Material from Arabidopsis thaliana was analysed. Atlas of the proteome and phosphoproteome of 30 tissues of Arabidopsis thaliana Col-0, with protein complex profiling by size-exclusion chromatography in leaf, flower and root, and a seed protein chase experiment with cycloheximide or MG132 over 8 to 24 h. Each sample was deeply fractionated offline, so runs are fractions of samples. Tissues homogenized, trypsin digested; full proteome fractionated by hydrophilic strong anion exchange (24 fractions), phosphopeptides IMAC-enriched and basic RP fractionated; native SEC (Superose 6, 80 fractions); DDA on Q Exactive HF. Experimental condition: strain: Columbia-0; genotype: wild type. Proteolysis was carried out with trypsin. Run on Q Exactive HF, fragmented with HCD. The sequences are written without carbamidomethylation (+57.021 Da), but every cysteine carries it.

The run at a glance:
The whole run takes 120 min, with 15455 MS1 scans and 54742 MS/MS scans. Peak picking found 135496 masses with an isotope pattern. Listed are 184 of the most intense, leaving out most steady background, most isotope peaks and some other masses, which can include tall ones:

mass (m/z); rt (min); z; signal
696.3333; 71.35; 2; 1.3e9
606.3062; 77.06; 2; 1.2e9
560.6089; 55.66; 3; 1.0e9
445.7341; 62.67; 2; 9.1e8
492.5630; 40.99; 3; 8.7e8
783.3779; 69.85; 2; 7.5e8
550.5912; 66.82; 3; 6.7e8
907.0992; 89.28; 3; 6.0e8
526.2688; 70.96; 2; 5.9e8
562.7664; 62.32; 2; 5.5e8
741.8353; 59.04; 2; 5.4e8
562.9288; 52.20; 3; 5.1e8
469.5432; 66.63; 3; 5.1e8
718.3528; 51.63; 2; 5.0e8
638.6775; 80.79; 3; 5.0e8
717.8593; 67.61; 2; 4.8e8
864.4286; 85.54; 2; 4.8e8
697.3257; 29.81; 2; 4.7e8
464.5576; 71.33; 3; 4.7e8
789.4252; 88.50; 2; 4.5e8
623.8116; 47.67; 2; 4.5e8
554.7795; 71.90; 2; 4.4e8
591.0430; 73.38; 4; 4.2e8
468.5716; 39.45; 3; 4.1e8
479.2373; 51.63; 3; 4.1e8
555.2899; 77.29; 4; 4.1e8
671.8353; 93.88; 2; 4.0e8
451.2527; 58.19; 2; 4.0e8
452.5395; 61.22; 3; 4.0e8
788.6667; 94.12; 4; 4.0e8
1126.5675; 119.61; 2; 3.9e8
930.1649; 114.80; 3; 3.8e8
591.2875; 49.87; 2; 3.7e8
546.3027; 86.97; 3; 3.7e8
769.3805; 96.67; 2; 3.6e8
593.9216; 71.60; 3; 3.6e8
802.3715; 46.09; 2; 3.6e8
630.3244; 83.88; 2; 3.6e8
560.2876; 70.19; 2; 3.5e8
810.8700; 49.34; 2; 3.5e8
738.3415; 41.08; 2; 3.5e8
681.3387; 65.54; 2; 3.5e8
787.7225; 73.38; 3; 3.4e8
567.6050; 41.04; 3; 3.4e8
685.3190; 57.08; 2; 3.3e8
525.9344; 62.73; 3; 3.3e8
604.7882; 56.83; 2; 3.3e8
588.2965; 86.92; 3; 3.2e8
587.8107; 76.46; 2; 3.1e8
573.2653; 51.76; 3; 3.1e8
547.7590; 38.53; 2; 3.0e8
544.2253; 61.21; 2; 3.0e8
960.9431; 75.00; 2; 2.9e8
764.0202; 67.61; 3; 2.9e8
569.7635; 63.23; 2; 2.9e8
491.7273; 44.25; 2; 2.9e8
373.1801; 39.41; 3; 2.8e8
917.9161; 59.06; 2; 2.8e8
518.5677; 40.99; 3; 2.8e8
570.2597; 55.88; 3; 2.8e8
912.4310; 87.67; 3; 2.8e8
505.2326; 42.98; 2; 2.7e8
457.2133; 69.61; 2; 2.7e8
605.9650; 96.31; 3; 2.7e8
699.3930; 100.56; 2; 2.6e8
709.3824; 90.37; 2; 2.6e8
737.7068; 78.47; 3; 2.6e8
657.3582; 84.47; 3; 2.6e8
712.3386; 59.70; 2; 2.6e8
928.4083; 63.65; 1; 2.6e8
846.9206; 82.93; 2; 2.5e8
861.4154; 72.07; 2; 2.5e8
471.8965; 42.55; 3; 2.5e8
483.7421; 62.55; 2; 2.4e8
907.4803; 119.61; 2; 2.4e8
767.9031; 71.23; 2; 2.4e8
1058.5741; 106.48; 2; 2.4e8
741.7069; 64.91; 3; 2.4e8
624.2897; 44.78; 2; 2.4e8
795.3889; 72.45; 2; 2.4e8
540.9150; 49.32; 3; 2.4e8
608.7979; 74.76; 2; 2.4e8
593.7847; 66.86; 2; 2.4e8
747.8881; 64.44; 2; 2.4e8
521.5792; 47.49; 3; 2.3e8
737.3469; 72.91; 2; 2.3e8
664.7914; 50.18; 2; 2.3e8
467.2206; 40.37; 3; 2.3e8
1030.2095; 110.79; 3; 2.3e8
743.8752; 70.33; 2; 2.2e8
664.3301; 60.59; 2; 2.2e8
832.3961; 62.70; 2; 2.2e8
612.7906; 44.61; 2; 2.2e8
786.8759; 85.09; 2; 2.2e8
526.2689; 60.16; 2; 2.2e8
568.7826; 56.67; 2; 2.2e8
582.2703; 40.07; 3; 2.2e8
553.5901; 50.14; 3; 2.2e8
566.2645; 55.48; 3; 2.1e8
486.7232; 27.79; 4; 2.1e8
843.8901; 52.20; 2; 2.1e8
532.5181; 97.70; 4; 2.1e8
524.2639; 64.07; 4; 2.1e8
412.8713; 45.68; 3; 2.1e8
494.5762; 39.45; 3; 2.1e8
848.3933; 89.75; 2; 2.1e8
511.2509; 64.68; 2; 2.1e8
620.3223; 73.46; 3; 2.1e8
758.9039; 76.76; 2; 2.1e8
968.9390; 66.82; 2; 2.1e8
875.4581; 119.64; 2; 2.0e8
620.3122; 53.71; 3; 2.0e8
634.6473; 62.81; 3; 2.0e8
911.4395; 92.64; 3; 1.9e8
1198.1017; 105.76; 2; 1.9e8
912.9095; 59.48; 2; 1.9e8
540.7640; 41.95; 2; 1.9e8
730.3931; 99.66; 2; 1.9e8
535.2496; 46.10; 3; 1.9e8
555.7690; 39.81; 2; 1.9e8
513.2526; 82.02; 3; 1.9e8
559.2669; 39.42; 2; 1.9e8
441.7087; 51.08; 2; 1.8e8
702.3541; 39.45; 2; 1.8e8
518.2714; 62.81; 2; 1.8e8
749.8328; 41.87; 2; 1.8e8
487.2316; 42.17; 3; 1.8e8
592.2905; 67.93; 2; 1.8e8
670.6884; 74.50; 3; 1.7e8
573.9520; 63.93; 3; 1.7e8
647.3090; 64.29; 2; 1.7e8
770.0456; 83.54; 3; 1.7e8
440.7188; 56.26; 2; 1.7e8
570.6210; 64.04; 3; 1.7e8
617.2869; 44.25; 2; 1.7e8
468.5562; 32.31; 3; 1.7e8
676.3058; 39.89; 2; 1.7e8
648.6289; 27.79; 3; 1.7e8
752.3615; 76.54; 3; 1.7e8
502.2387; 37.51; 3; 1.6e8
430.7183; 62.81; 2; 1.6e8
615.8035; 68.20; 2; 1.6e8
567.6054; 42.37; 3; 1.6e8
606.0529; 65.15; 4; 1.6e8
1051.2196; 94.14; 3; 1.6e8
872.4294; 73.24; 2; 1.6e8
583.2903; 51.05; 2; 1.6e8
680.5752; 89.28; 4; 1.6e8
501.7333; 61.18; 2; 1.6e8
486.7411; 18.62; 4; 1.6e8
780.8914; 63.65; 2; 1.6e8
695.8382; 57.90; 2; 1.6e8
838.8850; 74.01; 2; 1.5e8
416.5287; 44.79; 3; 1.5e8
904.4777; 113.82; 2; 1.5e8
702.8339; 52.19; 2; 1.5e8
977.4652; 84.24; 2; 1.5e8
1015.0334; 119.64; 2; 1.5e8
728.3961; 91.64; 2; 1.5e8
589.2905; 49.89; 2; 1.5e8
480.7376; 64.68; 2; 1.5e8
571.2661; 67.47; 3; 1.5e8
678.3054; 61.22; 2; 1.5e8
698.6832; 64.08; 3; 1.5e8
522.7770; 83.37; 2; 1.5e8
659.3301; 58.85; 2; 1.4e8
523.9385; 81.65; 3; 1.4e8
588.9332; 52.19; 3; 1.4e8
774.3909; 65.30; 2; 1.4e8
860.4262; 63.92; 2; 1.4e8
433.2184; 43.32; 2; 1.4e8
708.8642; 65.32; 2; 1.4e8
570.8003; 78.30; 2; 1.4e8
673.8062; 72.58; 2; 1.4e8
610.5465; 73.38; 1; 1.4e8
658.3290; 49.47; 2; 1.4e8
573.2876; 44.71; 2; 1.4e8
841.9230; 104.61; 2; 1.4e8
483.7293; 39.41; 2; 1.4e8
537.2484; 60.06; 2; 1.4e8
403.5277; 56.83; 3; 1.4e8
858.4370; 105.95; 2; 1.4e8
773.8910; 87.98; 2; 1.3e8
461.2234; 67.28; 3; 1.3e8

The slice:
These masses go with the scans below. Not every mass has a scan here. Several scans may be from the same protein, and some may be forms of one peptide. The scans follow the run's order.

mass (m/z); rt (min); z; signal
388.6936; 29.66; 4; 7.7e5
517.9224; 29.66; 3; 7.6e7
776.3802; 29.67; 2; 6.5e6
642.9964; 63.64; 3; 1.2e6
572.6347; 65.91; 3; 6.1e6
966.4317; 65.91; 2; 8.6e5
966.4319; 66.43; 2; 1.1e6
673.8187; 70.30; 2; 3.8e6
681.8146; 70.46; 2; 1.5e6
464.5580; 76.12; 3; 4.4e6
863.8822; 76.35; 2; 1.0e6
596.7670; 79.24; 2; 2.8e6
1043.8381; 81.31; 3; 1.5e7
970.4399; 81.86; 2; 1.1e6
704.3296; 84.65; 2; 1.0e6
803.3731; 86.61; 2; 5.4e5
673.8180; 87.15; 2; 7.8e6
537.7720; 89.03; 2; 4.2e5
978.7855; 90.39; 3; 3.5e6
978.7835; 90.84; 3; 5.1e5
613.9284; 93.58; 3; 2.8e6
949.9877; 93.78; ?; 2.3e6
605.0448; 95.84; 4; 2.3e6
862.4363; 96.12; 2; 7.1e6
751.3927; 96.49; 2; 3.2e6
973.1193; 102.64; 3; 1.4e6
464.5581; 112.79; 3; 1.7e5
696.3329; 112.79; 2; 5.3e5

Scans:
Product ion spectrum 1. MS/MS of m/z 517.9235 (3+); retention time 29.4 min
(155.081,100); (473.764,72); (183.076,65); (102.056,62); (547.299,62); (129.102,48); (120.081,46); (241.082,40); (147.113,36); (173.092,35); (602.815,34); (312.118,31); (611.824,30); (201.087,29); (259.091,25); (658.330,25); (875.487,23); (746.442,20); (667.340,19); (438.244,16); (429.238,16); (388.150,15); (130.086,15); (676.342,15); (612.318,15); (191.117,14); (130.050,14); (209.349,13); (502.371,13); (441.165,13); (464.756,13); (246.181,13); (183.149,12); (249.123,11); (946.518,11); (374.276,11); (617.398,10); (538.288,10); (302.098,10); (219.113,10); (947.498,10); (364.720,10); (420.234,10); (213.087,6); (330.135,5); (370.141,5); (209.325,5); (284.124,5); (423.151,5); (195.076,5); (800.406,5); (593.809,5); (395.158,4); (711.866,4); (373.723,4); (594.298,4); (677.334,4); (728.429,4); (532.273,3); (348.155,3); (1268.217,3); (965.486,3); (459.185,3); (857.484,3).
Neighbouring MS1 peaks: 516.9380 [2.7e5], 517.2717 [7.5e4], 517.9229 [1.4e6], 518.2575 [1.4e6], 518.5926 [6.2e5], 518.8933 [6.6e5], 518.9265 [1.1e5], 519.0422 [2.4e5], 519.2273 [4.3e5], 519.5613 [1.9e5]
Assignment: EAEEFAEEDKKVK
Confidence: 99%
Protein: Heat shock 70 kDa protein BIP1 (BIP1, Q9LKR3) (or a close relative)
Annotated peaks: y1 147.113; y2 246.181; y3 374.276; y4 502.371; y5 617.398; y6 746.442; y6^2+ 373.723; y7 875.487; y7^2+ 438.244; y8 946.518; y8^2+ 473.764; y9^2+ 547.299; y10^2+ 611.824; y11^2+ 676.342; y12^2+ 711.866; b2 201.087; y1-H2O 129.102; y1-NH3 130.086; y6-H2O 728.429; y6-H2O^2+ 364.720; y7-H2O 857.484; y7-H2O^2+ 429.238; y8-H2O^2+ 464.756; y9-H2O^2+ 538.288; y10-H2O^2+ 602.815; y11-H2O^2+ 667.340; b2-H2O 183.076; b3-H2O 312.118; b4-H2O 441.165; a1 102.056; a2 173.092; int FA-CO 191.117; int FA 219.113; int EE-H2O 241.082; int EE 259.091; int EFA 348.155; imm(F) 120.081

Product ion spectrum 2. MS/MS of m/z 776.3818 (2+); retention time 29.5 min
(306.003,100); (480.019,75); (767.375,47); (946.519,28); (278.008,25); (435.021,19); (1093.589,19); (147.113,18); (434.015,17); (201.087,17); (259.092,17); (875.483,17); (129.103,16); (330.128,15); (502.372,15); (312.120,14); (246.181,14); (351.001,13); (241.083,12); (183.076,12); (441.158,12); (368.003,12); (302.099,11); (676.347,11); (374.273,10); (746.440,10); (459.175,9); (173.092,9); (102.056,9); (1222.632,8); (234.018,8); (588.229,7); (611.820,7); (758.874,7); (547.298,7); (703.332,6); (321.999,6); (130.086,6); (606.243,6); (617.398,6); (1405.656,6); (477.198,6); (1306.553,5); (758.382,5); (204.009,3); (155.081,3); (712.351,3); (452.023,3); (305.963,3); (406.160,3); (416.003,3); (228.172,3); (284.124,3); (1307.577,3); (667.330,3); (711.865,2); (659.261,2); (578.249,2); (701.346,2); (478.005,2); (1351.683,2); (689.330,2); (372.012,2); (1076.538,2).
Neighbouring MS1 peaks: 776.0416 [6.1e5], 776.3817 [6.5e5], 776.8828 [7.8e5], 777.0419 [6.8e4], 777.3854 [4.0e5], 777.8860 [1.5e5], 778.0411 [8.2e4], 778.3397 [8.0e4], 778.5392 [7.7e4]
The same neutral mass as scan 1, in a different charge state and at about the same time. The peaks in common include that scan's y5, y6, y7, y8, y9^2+, y10^2+, y11^2+ and y12^2+.
Assignment: EAEEFAEEDKKVK
Confidence: 99%
Protein: Heat shock 70 kDa protein BIP1 (BIP1, Q9LKR3) (or a close relative)
Annotated peaks: y1 147.113; y2 246.181; y3 374.273; y4 502.372; y5 617.398; y6 746.440; y7 875.483; y8 946.519; y9 1093.589; y9^2+ 547.298; y10 1222.632; y10^2+ 611.820; y11 1351.683; y11^2+ 676.347; y12^2+ 711.865; b2 201.087; b3 330.128; b4 459.175; b5 606.243; b12 1405.656; b12^2+ 703.332; y1-H2O 129.103; y1-NH3 130.086; y2-H2O 228.172; y11-H2O^2+ 667.330; b2-H2O 183.076; b3-H2O 312.120; b4-H2O 441.158; b5-H2O 588.229; b6-H2O 659.261; a1 102.056; a2 173.092; a5 578.249; prec-H2O^2+ 767.375; int EE-H2O 241.083; int EE 259.092; int EEF 406.160; int AEEF 477.198

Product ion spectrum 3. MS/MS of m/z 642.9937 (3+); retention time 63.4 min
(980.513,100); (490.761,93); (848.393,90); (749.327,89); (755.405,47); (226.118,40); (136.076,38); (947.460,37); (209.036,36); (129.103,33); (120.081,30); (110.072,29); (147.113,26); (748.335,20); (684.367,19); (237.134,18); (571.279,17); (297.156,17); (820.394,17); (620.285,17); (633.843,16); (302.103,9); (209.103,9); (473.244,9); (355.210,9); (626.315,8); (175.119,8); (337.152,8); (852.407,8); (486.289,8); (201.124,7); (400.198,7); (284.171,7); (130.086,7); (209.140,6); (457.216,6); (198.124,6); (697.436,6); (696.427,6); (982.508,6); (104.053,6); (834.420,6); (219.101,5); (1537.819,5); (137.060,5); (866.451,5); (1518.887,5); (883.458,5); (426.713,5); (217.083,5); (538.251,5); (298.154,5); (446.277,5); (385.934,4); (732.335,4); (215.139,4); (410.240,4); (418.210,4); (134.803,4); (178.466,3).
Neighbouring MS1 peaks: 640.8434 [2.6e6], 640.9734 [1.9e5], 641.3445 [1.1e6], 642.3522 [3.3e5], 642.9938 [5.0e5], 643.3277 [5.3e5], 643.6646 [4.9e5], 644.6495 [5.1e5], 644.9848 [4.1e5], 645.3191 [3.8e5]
Assignment: HVYGYEVVPQAITDAHK
Confidence: 99%
Protein: Uncharacterized protein At3g21300 (At3g21300, Q8RXV6)
Annotated peaks: y1 147.113; y2 284.171; y3 355.210; y5 571.279; y6 684.367; y7 755.405; y8 883.458; y9 980.513; y9^2+ 490.761; b2 237.134; b3 400.198; b4 457.216; b5 620.285; b6 749.327; b7 848.393; b8 947.460; y1-H2O 129.103; y1-NH3 130.086; a2 209.140; a7 820.394; int PQ-CO 198.124; int AH 209.103; int IT 215.139; int TD 217.083; int PQ 226.118; int PQA 297.156; int PQAI 410.240; int PQAITD 626.315; imm(H) 110.072; imm(Y) 136.076

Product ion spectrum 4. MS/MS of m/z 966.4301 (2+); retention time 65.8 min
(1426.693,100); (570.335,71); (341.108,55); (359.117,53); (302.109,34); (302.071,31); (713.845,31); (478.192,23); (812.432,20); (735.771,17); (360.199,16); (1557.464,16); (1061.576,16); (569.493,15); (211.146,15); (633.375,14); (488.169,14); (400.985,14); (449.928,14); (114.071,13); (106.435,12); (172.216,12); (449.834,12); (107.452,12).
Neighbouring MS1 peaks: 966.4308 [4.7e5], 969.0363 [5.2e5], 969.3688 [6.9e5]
Assignment: EDNFPDECLNQPINAR
Confidence: 90%
Protein: Probable disease resistance protein At5g66910 (At5g66910, Q9FKZ0)
Annotated peaks: y3 360.199; y5 570.335; y7 812.432; y12 1426.693; y12^2+ 713.845; b3 359.117; b3-H2O 341.108; b4-H2O 488.169; int PI 211.146

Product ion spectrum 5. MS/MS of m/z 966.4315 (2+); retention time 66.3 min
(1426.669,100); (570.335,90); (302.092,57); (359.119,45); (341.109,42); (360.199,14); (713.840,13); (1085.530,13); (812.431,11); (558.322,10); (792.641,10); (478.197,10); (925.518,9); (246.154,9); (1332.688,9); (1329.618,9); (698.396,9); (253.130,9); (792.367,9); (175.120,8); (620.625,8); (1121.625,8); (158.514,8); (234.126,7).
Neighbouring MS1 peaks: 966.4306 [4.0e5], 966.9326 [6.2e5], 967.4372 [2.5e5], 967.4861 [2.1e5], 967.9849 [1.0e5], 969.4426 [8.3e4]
The same precursor as scan 4. The peaks in common include that scan's b3, y3, y5, y7, y12 and y12^2+.
Assignment: EDNFPDECLNQPINAR
Confidence: 99%
Protein: Probable disease resistance protein At5g66910 (At5g66910, Q9FKZ0)
Annotated peaks: y1 175.120; y2 246.154; y3 360.199; y5 570.335; y6 698.396; y7 812.431; y8 925.518; y11 1329.618; y12 1426.669; y12^2+ 713.840; b3 359.119; b3-H2O 341.109

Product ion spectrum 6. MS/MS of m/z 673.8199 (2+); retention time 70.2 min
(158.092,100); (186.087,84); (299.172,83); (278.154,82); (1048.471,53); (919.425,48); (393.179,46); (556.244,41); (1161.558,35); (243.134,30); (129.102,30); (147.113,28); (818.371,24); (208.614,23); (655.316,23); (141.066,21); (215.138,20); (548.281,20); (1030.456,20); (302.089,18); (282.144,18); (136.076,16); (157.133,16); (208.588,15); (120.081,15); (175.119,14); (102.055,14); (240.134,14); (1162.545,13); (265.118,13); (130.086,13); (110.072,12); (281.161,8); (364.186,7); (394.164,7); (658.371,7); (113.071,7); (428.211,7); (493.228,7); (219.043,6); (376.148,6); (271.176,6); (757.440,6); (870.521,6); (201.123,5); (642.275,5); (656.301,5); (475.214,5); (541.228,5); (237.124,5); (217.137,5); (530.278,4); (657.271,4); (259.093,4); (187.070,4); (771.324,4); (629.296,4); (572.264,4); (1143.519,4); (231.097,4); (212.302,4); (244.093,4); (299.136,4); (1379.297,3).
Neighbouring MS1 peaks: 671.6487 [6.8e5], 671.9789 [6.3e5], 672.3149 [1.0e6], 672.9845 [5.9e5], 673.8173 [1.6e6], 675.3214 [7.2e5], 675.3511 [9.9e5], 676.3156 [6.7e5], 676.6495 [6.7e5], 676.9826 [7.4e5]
Assignment: NALETYVYN[Deamidated]MK
Confidence: 99%
Protein: Heat shock 70 kDa protein BIP1 (BIP1, Q9LKR3) (or a close relative)
Annotated peaks: y1 147.113; y2 278.154; y3 393.179; y4 556.244; y5 655.316; y6 818.371; y7 919.425; y8 1048.471; y9 1161.558; b2 186.087; b3 299.172; b4 428.211; y1-H2O 129.102; y1-NH3 130.086; y3-NH3 376.148; y8-H2O 1030.456; y9-H2O^2+ 572.264; b3-H2O 281.161; b3-NH3 282.144; a2 158.092; a3 271.176; int LE-CO 215.138; int ET 231.097; int TY-CO 237.124; int LE 243.134; int TY 265.118; int TYV 364.186; int ETY 394.164; int ETYV 493.228; int YVYN[Deamidated] 541.228; imm(E) 102.055; imm(Y) 136.076

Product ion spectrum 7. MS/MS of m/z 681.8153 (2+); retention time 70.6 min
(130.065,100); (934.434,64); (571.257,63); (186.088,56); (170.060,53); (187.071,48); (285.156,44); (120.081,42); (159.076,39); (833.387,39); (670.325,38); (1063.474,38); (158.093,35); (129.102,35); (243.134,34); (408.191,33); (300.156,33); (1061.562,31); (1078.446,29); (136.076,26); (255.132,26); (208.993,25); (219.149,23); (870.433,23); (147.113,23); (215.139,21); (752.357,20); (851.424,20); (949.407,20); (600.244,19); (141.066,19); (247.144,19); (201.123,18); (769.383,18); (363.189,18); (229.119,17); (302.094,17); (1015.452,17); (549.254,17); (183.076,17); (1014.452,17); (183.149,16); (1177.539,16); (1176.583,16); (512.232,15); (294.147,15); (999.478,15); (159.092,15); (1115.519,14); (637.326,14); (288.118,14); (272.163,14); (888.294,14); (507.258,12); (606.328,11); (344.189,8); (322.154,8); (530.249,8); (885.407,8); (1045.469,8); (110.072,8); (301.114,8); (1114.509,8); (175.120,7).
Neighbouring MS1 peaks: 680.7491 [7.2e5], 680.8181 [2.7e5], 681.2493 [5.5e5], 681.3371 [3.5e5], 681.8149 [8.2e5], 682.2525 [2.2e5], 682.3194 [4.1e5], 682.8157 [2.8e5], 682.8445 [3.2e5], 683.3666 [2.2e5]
Assignment: N[Deamidated]ALETYVYNM[Oxidation]K
Confidence: 95%
Protein: Heat shock 70 kDa protein BIP1 (BIP1, Q9LKR3) (or a close relative)
Annotated peaks: y1 147.113; y2 294.147; y3 408.191; y4 571.257; y5 670.325; y6 833.387; y7 934.434; y8 1063.474; b2 187.071; b3 300.156; b5 530.249; y1-H2O 129.102; y4-CH4SO 507.258; y5-CH4SO 606.328; y6-CH4SO 769.383; y7-CH4SO 870.433; y8-CH4SO 999.478; y8-H2O 1045.469; b5-H2O 512.232; a2 159.076; a3 272.163; imm(Y) 136.076

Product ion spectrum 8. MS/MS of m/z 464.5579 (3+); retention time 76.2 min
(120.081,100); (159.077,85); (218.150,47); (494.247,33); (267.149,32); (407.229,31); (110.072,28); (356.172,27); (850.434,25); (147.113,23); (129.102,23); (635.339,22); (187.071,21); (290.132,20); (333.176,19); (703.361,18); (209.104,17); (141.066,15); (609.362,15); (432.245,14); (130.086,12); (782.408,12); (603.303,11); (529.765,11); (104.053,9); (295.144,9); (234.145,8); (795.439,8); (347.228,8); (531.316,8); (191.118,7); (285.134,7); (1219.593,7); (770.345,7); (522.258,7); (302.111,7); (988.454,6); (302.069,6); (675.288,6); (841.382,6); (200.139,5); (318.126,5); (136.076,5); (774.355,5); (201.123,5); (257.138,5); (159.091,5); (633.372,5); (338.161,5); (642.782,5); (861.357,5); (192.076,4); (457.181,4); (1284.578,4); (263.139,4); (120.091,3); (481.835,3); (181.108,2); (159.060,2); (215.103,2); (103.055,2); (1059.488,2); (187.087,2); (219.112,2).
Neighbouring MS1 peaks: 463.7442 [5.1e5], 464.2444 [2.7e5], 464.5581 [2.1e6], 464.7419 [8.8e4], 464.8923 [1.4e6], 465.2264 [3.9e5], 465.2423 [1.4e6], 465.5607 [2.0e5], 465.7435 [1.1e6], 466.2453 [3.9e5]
Assignment: DAFAHFGDVVDAK
Confidence: 99%
Protein: Glycine-rich RNA-binding protein 2, mitochondrial (RBG2, Q9SVM8)
Annotated peaks: y1 147.113; y2 218.150; y3 333.176; y4 432.245; y5 531.316; y7 703.361; y8 850.434; y9^2+ 494.247; y10^2+ 529.765; y11^2+ 603.303; b2 187.071; b8 861.357; b10 1059.488; y1-H2O 129.102; y1-NH3 130.086; y2-H2O 200.139; y2-NH3 201.123; a2 159.077; int AH-CO 181.108; int AF-CO 191.118; int AH 209.104; int DV 215.103; int AF 219.112; int HF-CO 257.138; int HF 285.134; int FAH 356.172; int HFGD 457.181; imm(H) 110.072; imm(F) 120.081

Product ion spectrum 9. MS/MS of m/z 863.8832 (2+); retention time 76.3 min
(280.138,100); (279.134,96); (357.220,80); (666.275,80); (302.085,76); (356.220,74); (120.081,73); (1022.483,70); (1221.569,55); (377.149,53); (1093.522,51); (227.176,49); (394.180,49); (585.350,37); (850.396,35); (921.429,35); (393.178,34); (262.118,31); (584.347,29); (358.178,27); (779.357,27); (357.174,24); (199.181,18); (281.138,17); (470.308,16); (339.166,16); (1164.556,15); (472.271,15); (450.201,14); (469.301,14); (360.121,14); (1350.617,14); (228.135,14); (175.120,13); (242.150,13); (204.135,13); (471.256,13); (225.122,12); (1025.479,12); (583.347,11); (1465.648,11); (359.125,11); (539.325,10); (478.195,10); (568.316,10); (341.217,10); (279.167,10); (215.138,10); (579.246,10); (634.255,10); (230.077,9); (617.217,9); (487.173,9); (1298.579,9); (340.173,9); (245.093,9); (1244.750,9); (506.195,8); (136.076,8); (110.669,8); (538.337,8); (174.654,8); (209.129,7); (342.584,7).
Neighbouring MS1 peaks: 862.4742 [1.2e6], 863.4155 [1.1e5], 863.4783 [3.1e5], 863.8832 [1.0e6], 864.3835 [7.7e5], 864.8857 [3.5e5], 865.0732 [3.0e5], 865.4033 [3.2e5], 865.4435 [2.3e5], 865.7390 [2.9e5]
Assignment: FNDEGAATAAISEMDGK
Confidence: 99%
Protein: Glycine-rich RNA-binding protein 2, mitochondrial (RBG2, Q9SVM8)
Annotated peaks: y2 204.135; y4 450.201; y5 579.246; y6 666.275; y7 779.357; y8 850.396; y9 921.429; y10 1022.483; y11 1093.522; y12 1164.556; y13 1221.569; y14 1350.617; y15 1465.648; b2 262.118; b3 377.149; b4 506.195; b6 634.255; b2-NH3 245.093; b3-NH3 360.121; b6-NH3 617.217; a4 478.195; imm(F) 120.081

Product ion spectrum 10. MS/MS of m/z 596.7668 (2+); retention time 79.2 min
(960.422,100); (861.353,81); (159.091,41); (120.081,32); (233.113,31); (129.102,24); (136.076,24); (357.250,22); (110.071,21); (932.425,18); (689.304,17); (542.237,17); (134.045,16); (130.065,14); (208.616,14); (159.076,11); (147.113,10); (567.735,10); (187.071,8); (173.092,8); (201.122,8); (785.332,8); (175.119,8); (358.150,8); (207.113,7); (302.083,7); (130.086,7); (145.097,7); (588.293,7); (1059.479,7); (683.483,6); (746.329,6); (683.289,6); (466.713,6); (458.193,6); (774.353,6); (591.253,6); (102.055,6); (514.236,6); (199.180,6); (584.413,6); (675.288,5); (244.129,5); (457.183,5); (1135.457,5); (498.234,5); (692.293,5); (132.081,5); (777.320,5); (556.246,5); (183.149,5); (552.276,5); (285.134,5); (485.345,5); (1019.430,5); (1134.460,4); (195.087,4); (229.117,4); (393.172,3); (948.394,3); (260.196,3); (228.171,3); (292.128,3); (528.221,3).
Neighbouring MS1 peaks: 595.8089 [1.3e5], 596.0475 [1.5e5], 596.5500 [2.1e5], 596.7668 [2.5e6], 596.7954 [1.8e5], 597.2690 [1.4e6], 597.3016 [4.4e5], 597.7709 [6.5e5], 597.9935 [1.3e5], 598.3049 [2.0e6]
Relative to scan 8, this peptide measures about 199.13 Da lighter. Shared peaks include scan 8's b2, b8 and b10. Moved by the same mass: that scan's y3 to 134.045 (y1 here), y4 to 233.113 (y2 here).
Assignment: DAFAHFGDVVD
Confidence: 99%
Protein: Glycine-rich RNA-binding protein 2, mitochondrial (RBG2, Q9SVM8)
Annotated peaks: y1 134.045; y2 233.113; b2 187.071; b5 542.237; b6 689.304; b7 746.329; b8 861.353; b9 960.422; b10 1059.479; a2 159.076; a9 932.425; int HF 285.134; int HFGD 457.183; imm(H) 110.071; imm(F) 120.081

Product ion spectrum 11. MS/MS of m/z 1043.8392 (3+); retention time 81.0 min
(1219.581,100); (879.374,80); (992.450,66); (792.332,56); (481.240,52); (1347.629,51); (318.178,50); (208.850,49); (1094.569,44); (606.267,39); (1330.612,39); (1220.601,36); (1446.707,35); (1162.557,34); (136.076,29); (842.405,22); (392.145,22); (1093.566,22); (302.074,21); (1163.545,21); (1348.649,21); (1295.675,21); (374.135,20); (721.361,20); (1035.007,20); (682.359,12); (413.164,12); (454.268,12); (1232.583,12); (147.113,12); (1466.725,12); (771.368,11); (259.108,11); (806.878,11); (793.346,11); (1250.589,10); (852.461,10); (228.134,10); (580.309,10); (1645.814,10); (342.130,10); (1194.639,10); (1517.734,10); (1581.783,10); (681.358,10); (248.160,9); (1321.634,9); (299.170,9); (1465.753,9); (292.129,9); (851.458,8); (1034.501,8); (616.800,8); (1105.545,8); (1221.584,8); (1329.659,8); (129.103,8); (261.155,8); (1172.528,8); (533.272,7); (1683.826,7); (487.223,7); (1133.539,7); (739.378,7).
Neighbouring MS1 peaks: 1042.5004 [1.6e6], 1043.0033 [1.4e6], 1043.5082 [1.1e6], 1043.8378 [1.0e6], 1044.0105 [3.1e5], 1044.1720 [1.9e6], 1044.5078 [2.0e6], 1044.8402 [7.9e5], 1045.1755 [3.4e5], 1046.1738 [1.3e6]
Assignment: EPNKGVNPDEAVAYGAAVQGGILSGEGGDETK
Confidence: 99%
Protein: Heat shock 70 kDa protein BIP1 (BIP1, Q9LKR3) (or a close relative)
Annotated peaks: y1 147.113; y2 248.160; y6 606.267; y8 792.332; y9 879.374; y10 992.450; y11 1105.545; y12 1162.557; y13 1219.581; y14 1347.629; y15 1446.707; y16 1517.734; y18 1645.814; b7 739.378; b12 1250.589; b13 1321.634; b15^2+ 771.368; b16^2+ 806.878; b17 1683.826; b17^2+ 842.405; y1-H2O 129.103; y14-NH3 1330.612; b7-H2O 721.361; b11-H2O 1133.539; b12-H2O 1232.583; b12-H2O^2+ 616.800; int VQ 228.134; int AYG 292.129; int AVQ 299.170; int PDE 342.130; int PDEA 413.164; imm(Y) 136.076
Apparently also in the isolation window: EFDLDGNTVNQGLTVYGNK [z=2] - y2 261.155; y3 318.178; b3 392.145; y4 481.240; y5 580.309; y6 681.358; y8 851.458; y10 1093.566

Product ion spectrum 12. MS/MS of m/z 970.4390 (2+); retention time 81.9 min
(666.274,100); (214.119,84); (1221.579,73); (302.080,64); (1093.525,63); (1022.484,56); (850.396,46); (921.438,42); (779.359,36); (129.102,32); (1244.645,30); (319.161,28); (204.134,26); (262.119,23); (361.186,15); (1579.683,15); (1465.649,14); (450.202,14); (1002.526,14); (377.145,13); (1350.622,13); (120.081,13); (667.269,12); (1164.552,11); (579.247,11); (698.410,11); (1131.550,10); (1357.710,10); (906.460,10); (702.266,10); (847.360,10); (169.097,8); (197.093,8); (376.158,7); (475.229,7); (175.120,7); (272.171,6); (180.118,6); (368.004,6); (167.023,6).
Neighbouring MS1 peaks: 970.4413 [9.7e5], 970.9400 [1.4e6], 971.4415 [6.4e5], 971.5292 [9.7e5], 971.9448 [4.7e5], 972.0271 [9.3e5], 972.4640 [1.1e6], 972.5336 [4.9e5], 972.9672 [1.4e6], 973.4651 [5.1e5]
Relative to scan 9, this peptide measures about 213.11 Da heavier. Shared peaks include scan 9's y8, y9, y10, y11, y12, y13, y14 and y15. Shifted by that mass: that scan's b2 to 475.229 (b4 here), b6 to 847.360 (b8 here).
Assignment: VNFNDEGAATAAISEMDGK
Confidence: 99%
Protein: Glycine-rich RNA-binding protein 2, mitochondrial (RBG2, Q9SVM8)
Annotated peaks: y2 204.134; y3 319.161; y4 450.202; y5 579.247; y6 666.274; y7 779.359; y8 850.396; y9 921.438; y10 1022.484; y11 1093.525; y12 1164.552; y13 1221.579; y14 1350.622; y15 1465.649; y16 1579.683; b2 214.119; b3 361.186; b4 475.229; b8 847.360; y1-H2O 129.102; b2-NH3 197.093; b6-NH3 702.266; int NF 262.119; int FND 377.145; imm(F) 120.081

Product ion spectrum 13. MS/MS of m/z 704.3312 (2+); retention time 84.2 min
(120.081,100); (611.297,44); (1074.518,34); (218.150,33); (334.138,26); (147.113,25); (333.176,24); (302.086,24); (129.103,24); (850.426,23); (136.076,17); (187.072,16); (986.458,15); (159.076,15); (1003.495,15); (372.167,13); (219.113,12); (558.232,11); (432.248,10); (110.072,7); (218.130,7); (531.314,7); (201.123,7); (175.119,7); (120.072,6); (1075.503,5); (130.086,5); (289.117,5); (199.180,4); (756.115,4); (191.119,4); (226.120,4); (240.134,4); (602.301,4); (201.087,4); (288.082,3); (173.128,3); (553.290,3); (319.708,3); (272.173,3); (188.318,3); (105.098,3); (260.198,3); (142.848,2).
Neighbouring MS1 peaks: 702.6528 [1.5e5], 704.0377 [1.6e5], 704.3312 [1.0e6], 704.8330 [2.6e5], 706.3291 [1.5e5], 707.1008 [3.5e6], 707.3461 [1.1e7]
Relative to scan 8, the neutral mass is about 16.00 Da heavier. Shared peaks include that scan's b2, y1, y2, y3, y4, y5 and y8. Shifted by that mass, divided by the ion's charge: that scan's y11^2+ to 611.297.
Assignment: DAFAH[Oxidation]FGDVVDAK
Confidence: 90%
Protein: Glycine-rich RNA-binding protein 2, mitochondrial (RBG2, Q9SVM8)
Annotated peaks: y1 147.113; y2 218.150; y3 333.176; y4 432.248; y5 531.314; y8 850.426; y9 1003.495; y10 1074.518; y11^2+ 611.297; b2 187.072; b3 334.138; b5 558.232; y1-H2O 129.103; y1-NH3 130.086; y2-NH3 201.123; y9-NH3 986.458; y11-H2O^2+ 602.301; a2 159.076; int AF-CO 191.119; int AF 219.113; int FAH[Oxidation] 372.167; imm(H) 110.072; imm(F) 120.081

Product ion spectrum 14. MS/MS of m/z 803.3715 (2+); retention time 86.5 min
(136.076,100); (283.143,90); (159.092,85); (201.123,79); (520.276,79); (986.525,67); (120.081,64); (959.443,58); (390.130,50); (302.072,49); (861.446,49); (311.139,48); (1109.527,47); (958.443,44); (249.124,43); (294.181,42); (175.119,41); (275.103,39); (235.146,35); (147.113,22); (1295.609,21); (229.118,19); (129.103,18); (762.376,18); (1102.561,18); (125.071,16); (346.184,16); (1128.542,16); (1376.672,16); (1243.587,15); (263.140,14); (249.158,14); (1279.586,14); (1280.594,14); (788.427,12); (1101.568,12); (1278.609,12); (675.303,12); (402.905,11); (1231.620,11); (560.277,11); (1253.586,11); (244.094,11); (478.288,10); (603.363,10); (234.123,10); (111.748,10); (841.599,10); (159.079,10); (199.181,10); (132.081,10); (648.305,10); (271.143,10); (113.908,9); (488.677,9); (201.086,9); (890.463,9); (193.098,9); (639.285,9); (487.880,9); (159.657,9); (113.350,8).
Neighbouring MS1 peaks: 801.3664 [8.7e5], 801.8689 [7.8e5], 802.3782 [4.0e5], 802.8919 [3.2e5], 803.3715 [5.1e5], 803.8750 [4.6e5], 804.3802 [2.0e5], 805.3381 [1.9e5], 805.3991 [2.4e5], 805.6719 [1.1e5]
Assignment: YFWTM[Oxidation]VNQPEFK
Confidence: 99%
Protein: Probable elongation factor 1-gamma 2 (At1g57720, Q9FVT2)
Annotated peaks: y1 147.113; y2 294.181; y4 520.276; y6 762.376; y7 861.446; y9 1109.527; y10 1295.609; y10^2+ 648.305; b2 311.139; y1-H2O 129.103; a2 283.143; imm(F) 120.081; imm(Y) 136.076; imm(W) 159.092
Apparently also in the isolation window: VYVGNLPWDVDNGR [z=2] - y1 175.119; b2 263.140; y3 346.184; y5 560.277; y6 675.303; y8 958.443

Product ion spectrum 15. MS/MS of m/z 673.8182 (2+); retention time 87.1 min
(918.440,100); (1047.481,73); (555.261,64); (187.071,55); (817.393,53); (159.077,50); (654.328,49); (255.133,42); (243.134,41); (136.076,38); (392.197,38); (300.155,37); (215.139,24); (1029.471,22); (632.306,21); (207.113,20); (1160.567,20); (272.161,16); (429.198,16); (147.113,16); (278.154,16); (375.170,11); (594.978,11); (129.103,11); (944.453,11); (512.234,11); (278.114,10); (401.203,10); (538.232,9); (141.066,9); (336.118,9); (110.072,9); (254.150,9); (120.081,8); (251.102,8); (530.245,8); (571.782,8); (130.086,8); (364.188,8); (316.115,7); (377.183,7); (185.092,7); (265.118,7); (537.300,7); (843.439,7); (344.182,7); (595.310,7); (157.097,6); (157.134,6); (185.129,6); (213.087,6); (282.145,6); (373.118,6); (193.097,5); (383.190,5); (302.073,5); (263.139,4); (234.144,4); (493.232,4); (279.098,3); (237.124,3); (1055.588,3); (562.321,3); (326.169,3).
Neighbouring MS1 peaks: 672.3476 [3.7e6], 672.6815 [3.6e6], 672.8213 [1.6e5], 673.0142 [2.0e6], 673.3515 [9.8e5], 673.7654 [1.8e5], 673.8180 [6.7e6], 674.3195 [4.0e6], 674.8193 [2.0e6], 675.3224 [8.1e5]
Against scan 7, the neutral mass is about 15.99 Da lighter. The peaks in common include that scan's b2, b3, b5 and y1. Moved by the same mass: that scan's y2 to 278.154, y3 to 392.197, y4 to 555.261, y5 to 654.328, y6 to 817.393.
Assignment: N[Deamidated]ALETYVYNMK
Confidence: 98%
Protein: Heat shock 70 kDa protein BIP1 (BIP1, Q9LKR3) (or a close relative)
Annotated peaks: y1 147.113; y2 278.154; y3 392.197; y4 555.261; y5 654.328; y6 817.393; y7 918.440; y8 1047.481; y9 1160.567; b2 187.071; b3 300.155; b4 429.198; b5 530.245; y1-H2O 129.103; y1-NH3 130.086; y3-NH3 375.170; y4-NH3 538.232; y8-H2O 1029.471; y9-H2O^2+ 571.782; b3-H2O 282.145; b5-H2O 512.234; a2 159.077; a3 272.161; a4 401.203; int AL-CO 157.134; int AL 185.129; int LE-CO 215.139; int TY-CO 237.124; int LE 243.134; int YV 263.139; int TY 265.118; int YN 278.114; int LET-H2O 326.169; int LET 344.182; int TYV 364.188; int VYN 377.183; int ETYV 493.232; imm(Y) 136.076

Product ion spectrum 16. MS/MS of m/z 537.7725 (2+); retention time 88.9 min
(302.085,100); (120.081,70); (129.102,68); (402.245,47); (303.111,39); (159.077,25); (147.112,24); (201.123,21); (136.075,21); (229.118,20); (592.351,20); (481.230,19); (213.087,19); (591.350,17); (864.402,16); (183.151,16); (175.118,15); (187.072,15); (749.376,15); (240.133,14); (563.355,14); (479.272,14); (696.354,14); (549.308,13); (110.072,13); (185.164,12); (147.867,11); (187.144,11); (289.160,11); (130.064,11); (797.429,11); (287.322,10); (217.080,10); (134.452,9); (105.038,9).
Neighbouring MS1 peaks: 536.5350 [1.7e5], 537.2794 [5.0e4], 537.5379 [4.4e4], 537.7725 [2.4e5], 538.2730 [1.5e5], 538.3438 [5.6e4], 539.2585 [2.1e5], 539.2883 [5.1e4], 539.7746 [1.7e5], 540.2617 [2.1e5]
Assignment: none found

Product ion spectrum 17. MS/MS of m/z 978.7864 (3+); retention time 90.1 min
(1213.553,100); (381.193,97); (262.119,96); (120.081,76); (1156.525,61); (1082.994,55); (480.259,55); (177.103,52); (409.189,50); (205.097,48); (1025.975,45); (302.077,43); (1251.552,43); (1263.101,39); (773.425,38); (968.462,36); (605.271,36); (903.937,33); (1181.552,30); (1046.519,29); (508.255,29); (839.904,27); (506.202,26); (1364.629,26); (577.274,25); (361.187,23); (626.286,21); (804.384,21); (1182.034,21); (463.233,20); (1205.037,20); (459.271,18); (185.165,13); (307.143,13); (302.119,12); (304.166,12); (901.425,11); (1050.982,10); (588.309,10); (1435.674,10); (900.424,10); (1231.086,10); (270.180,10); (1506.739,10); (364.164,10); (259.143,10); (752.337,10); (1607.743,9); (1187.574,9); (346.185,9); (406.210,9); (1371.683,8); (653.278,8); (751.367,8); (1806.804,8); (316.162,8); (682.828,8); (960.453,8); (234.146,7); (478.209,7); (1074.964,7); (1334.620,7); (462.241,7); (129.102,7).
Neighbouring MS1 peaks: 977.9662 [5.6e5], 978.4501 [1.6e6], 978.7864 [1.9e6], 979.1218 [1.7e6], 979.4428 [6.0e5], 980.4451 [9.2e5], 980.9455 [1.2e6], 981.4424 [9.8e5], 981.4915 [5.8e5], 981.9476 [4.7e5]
Assignment: GFGFVNFNDEGAATAAISEM[Oxidation]DGKELNGR isolated at M+1
Confidence: 99%
Protein: Glycine-rich RNA-binding protein 2, mitochondrial (RBG2, Q9SVM8)
Annotated peaks: y3 346.185; y4 459.271; y5 588.309; y7 773.425; y11 1251.552; y11^2+ 626.286; y12 1364.629; y12^2+ 682.828; y13 1435.674; y14 1506.739; y15 1607.743; y15^2+ 804.384; y16^2+ 839.904; y18^2+ 903.937; y19^2+ 968.462; y20^2+ 1025.975; y21^2+ 1082.994; y22^2+ 1156.525; y23^2+ 1213.553; y24^2+ 1263.101; b2 205.097; b3 262.119; b4 409.189; b5 508.255; y13-CH4SO 1371.683; y23-CH4SO^2+ 1181.552; y23-NH3^2+ 1205.037; y24-CH4SO^2+ 1231.086; b6-NH3 605.271; b7-H2O 751.367; b7-NH3 752.337; a2 177.103; a4 381.193; a5 480.259; int GFV 304.166; int FVN 361.187; imm(F) 120.081

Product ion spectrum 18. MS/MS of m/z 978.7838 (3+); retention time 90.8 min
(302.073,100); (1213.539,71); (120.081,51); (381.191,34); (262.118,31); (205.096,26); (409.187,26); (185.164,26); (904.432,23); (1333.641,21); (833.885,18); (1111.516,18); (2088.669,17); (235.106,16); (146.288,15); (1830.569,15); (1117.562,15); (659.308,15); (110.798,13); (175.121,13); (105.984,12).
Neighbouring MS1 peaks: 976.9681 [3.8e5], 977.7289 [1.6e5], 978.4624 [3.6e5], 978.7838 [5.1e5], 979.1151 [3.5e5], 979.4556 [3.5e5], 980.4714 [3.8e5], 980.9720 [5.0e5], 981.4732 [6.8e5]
Assignment: GFGFVNFNDEGAATAAISEM[Oxidation]DGKELNGR isolated at M+1
Confidence: 55%
Competing matches: GFGFVNFNDEGAATAAISEM[Oxidation]DGKELN[Deamidated]GR [5%]
A deamidated peptide is hard to tell from a heavier isotope of the unmodified one.
Protein: Glycine-rich RNA-binding protein 2, mitochondrial (RBG2, Q9SVM8), if the peptide is right
Annotated peaks (top candidate): y1 175.121; y23^2+ 1213.539; b2 205.096; b3 262.118; b4 409.187; a4 381.191; imm(F) 120.081

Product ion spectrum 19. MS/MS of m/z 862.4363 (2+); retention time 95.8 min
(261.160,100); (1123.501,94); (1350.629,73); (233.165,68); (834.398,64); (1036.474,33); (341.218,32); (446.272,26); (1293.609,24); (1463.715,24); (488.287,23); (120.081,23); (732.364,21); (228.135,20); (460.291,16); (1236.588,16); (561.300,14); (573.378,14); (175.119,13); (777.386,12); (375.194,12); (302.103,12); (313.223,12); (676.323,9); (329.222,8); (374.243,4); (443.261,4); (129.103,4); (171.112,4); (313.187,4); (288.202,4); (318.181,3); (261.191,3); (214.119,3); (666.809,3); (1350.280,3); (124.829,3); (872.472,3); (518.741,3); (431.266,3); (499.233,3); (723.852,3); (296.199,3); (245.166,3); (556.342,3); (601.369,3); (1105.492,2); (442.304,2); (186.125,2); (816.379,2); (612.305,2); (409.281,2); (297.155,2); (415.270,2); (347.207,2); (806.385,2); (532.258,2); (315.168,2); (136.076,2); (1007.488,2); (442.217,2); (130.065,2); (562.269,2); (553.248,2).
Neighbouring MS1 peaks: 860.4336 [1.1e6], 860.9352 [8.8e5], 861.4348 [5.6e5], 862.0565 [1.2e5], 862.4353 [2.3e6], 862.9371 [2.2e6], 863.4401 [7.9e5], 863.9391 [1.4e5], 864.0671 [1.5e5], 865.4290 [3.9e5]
Assignment: LFIGGLSW[Oxidation]GTDDASLR
Confidence: 90%
Protein: Glycine-rich RNA-binding protein 2, mitochondrial (RBG2, Q9SVM8)
Annotated peaks: y1 175.119; y2 288.202; y4 446.272; y5 561.300; y6 676.323; y8 834.398; y9 1036.474; y9^2+ 518.741; y10 1123.501; y11 1236.588; y12 1293.609; y13 1350.629; y14 1463.715; y14^2+ 732.364; b2 261.160; b3 374.243; b4 431.266; b5 488.287; b6 601.369; y8-H2O 816.379; y10-H2O 1105.492; y10-H2O^2+ 553.248; y13-H2O^2+ 666.809; y14-NH3^2+ 723.852; b8-H2O 872.472; a2 233.165; a5 460.291; a6 573.378; int IG 171.112; int IGG 228.135; int GGLS 315.168; int FIG 318.181; int IGGL 341.218; imm(F) 120.081

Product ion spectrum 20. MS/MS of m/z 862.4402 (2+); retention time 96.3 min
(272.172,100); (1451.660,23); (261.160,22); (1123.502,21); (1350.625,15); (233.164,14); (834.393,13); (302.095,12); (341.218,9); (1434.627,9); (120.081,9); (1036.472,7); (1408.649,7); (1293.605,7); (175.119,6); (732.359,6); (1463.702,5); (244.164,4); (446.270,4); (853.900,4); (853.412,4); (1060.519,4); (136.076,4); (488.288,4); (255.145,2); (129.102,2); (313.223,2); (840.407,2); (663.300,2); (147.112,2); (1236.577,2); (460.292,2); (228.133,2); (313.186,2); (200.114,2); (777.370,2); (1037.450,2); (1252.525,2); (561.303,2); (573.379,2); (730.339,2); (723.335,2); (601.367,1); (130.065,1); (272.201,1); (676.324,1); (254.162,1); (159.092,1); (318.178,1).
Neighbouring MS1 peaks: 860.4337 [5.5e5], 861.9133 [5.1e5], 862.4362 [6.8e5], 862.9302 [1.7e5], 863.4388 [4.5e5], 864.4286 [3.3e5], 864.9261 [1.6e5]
Same precursor as scan 19. Shared peaks include that scan's y8, y9, y10, y11, y12, y13, y14 and y14^2+.
Assignment: LFIGGLSW[Oxidation]GTDDASLR
Confidence: 90%
Protein: Glycine-rich RNA-binding protein 2, mitochondrial (RBG2, Q9SVM8)
Annotated peaks: y1 175.119; y4 446.270; y5 561.303; y6 676.324; y7 777.370; y8 834.393; y9 1036.472; y10 1123.502; y11 1236.577; y12 1293.605; y13 1350.625; y14 1463.702; y14^2+ 732.359; b2 261.160; b5 488.288; b6 601.367; a2 233.164; a5 460.292; a6 573.379; int IGG 228.133; int DDA 302.095; int FIG 318.178; int IGGL 341.218; imm(F) 120.081; imm(W) 159.092

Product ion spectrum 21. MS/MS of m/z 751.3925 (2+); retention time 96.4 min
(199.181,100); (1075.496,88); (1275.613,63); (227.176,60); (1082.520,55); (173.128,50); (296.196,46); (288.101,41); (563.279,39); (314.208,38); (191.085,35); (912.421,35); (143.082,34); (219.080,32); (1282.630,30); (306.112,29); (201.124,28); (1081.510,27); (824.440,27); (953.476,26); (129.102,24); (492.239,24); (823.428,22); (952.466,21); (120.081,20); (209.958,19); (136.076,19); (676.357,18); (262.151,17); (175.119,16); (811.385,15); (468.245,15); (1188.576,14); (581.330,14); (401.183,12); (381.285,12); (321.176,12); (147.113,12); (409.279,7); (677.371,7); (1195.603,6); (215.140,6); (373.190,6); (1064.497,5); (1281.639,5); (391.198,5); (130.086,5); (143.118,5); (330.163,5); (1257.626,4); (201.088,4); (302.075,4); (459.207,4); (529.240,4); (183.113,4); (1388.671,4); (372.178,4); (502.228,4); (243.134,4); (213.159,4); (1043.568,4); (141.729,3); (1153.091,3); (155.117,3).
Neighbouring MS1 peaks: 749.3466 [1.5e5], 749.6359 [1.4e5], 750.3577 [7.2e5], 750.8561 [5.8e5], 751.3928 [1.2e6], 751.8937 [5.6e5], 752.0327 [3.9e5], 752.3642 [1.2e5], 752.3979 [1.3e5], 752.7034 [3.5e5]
Assignment: LLSIYTDDLFSSK
Confidence: 99%
Protein: Probable disease resistance protein At5g66910 (At5g66910, Q9FKZ0)
Annotated peaks: y1 147.113; y3 321.176; y4 468.245; y5 581.330; y7 811.385; y8 912.421; y9 1075.496; y10 1188.576; y11 1275.613; b2 227.176; b3 314.208; y1-H2O 129.102; y1-NH3 130.086; y9-H2O^2+ 529.240; b3-H2O 296.196; b4-H2O 409.279; a2 199.181; int LS-CO 173.128; int LS-H2O 183.113; int LS 201.124; imm(F) 120.081; imm(Y) 136.076

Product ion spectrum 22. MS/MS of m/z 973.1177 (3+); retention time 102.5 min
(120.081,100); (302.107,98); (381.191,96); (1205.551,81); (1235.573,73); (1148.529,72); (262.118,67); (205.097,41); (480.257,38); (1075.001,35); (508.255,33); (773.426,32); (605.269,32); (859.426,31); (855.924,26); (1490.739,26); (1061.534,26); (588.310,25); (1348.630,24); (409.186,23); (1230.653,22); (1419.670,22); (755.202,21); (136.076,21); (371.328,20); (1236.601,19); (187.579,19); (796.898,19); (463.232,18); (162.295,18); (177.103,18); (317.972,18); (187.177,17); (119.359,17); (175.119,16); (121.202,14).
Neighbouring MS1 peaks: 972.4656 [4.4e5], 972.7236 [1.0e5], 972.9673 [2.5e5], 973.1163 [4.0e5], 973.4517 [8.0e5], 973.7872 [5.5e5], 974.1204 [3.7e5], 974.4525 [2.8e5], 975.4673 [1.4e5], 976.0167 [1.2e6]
Assignment: GFGFVNFNDEGAATAAISEMDGKELNGR
Confidence: 90%
Protein: Glycine-rich RNA-binding protein 2, mitochondrial (RBG2, Q9SVM8)
Annotated peaks: y1 175.119; y5 588.310; y7 773.426; y10 1148.529; y11 1235.573; y14 1490.739; y21^2+ 1075.001; y23^2+ 1205.551; b2 205.097; b3 262.118; b4 409.186; b5 508.255; b6-NH3 605.269; a2 177.103; a4 381.191; a5 480.257; imm(F) 120.081

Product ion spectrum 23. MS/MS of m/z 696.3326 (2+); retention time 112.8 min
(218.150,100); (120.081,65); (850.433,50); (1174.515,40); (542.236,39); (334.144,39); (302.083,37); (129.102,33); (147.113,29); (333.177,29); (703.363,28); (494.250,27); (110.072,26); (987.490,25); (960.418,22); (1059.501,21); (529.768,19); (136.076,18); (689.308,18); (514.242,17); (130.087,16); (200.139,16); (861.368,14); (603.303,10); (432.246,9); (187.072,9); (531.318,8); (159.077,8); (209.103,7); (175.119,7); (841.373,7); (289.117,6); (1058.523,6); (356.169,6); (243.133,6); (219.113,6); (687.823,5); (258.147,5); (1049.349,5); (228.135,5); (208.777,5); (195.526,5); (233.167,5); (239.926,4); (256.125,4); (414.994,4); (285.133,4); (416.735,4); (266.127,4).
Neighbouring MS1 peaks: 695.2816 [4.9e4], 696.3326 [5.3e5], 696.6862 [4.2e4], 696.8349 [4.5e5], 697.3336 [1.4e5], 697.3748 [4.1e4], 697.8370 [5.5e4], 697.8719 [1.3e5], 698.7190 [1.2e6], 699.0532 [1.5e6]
Same neutral mass as scan 8, in a different charge state, but 37 min later. Recurring here: that scan's y3, y4, y5, y7, y8, y9^2+, y10^2+ and y11^2+.
Assignment: DAFAHFGDVVDAK
Confidence: 99%
Protein: Glycine-rich RNA-binding protein 2, mitochondrial (RBG2, Q9SVM8)
Annotated peaks: y1 147.113; y2 218.150; y3 333.177; y4 432.246; y5 531.318; y7 703.363; y8 850.433; y9 987.490; y9^2+ 494.250; y10 1058.523; y10^2+ 529.768; y11^2+ 603.303; b2 187.072; b3 334.144; b5 542.236; b6 689.308; b9 960.418; b10 1059.501; b11 1174.515; y1-H2O 129.102; y1-NH3 130.087; y2-H2O 200.139; a2 159.077; a5 514.242; prec-NH3^2+ 687.823; int AH 209.103; int AF 219.113; int HF 285.133; imm(H) 110.072; imm(F) 120.081

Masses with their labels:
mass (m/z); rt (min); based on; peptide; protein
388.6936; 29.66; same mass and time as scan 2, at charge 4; EAEEFAEEDKKVK; BIP1 (or a close relative)
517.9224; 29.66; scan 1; EAEEFAEEDKKVK; BIP1 (or a close relative)
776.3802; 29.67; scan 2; EAEEFAEEDKKVK; BIP1 (or a close relative)
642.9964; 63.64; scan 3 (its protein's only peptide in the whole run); HVYGYEVVPQAITDAHK; Uncharacterized protein At3g21300 (Q8RXV6) (rests on one peptide)
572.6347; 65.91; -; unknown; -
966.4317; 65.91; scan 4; EDNFPDECLNQPINAR; At5g66910
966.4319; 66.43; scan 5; EDNFPDECLNQPINAR; At5g66910
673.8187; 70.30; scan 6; NALETYVYN[Deamidated]MK; BIP1 (or a close relative)
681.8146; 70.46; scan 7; N[Deamidated]ALETYVYNM[Oxidation]K; BIP1 (or a close relative)
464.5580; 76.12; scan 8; DAFAHFGDVVDAK; RBG2
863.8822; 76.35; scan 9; FNDEGAATAAISEMDGK; RBG2
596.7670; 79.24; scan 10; DAFAHFGDVVD; RBG2
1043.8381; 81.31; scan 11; EPNKGVNPDEAVAYGAAVQGGILSGEGGDETK; BIP1 (or a close relative)
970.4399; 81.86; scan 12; VNFNDEGAATAAISEMDGK; RBG2
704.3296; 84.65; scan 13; DAFAH[Oxidation]FGDVVDAK; RBG2
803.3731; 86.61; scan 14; YFWTM[Oxidation]VNQPEFK; At1g57720
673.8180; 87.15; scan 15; N[Deamidated]ALETYVYNMK; BIP1 (or a close relative)
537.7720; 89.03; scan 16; unknown; -
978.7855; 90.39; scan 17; GFGFVNFNDEGAATAAISEM[Oxidation]DGKELNGR isolated at M+1; RBG2
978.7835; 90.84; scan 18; GFGFVNFNDEGAATAAISEM[Oxidation]DGKELNGR isolated at M+1 (uncertain); RBG2, if the peptide is right
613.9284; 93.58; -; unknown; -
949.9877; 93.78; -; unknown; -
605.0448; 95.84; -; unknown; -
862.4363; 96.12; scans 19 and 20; LFIGGLSW[Oxidation]GTDDASLR; RBG2
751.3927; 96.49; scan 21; LLSIYTDDLFSSK; At5g66910
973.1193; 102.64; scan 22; GFGFVNFNDEGAATAAISEMDGKELNGR; RBG2
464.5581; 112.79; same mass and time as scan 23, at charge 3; DAFAHFGDVVDAK; RBG2
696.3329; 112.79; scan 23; DAFAHFGDVVDAK; RBG2

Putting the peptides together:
- Scans 1, 2, 6, 7, 11 and 15: 3 peptides of Heat shock 70 kDa protein BIP1 (BIP1, Q9LKR3). These scans cover residues 389-420, 552-564 and 571-581 of its 669 residues. Each could also come from a close relative.
- Scans 4, 5 and 21: 2 peptides of Probable disease resistance protein At5g66910 (At5g66910, Q9FKZ0). These scans cover residues 517-545 of its 815 residues.
- Scans 8, 9, 10, 12, 13, 17, 19, 20, 22 and 23: 6 peptides of Glycine-rich RNA-binding protein 2, mitochondrial (RBG2, Q9SVM8). These scans cover residues 37-65 and 77-104 of its 158 residues. Scan 18 may belong here too.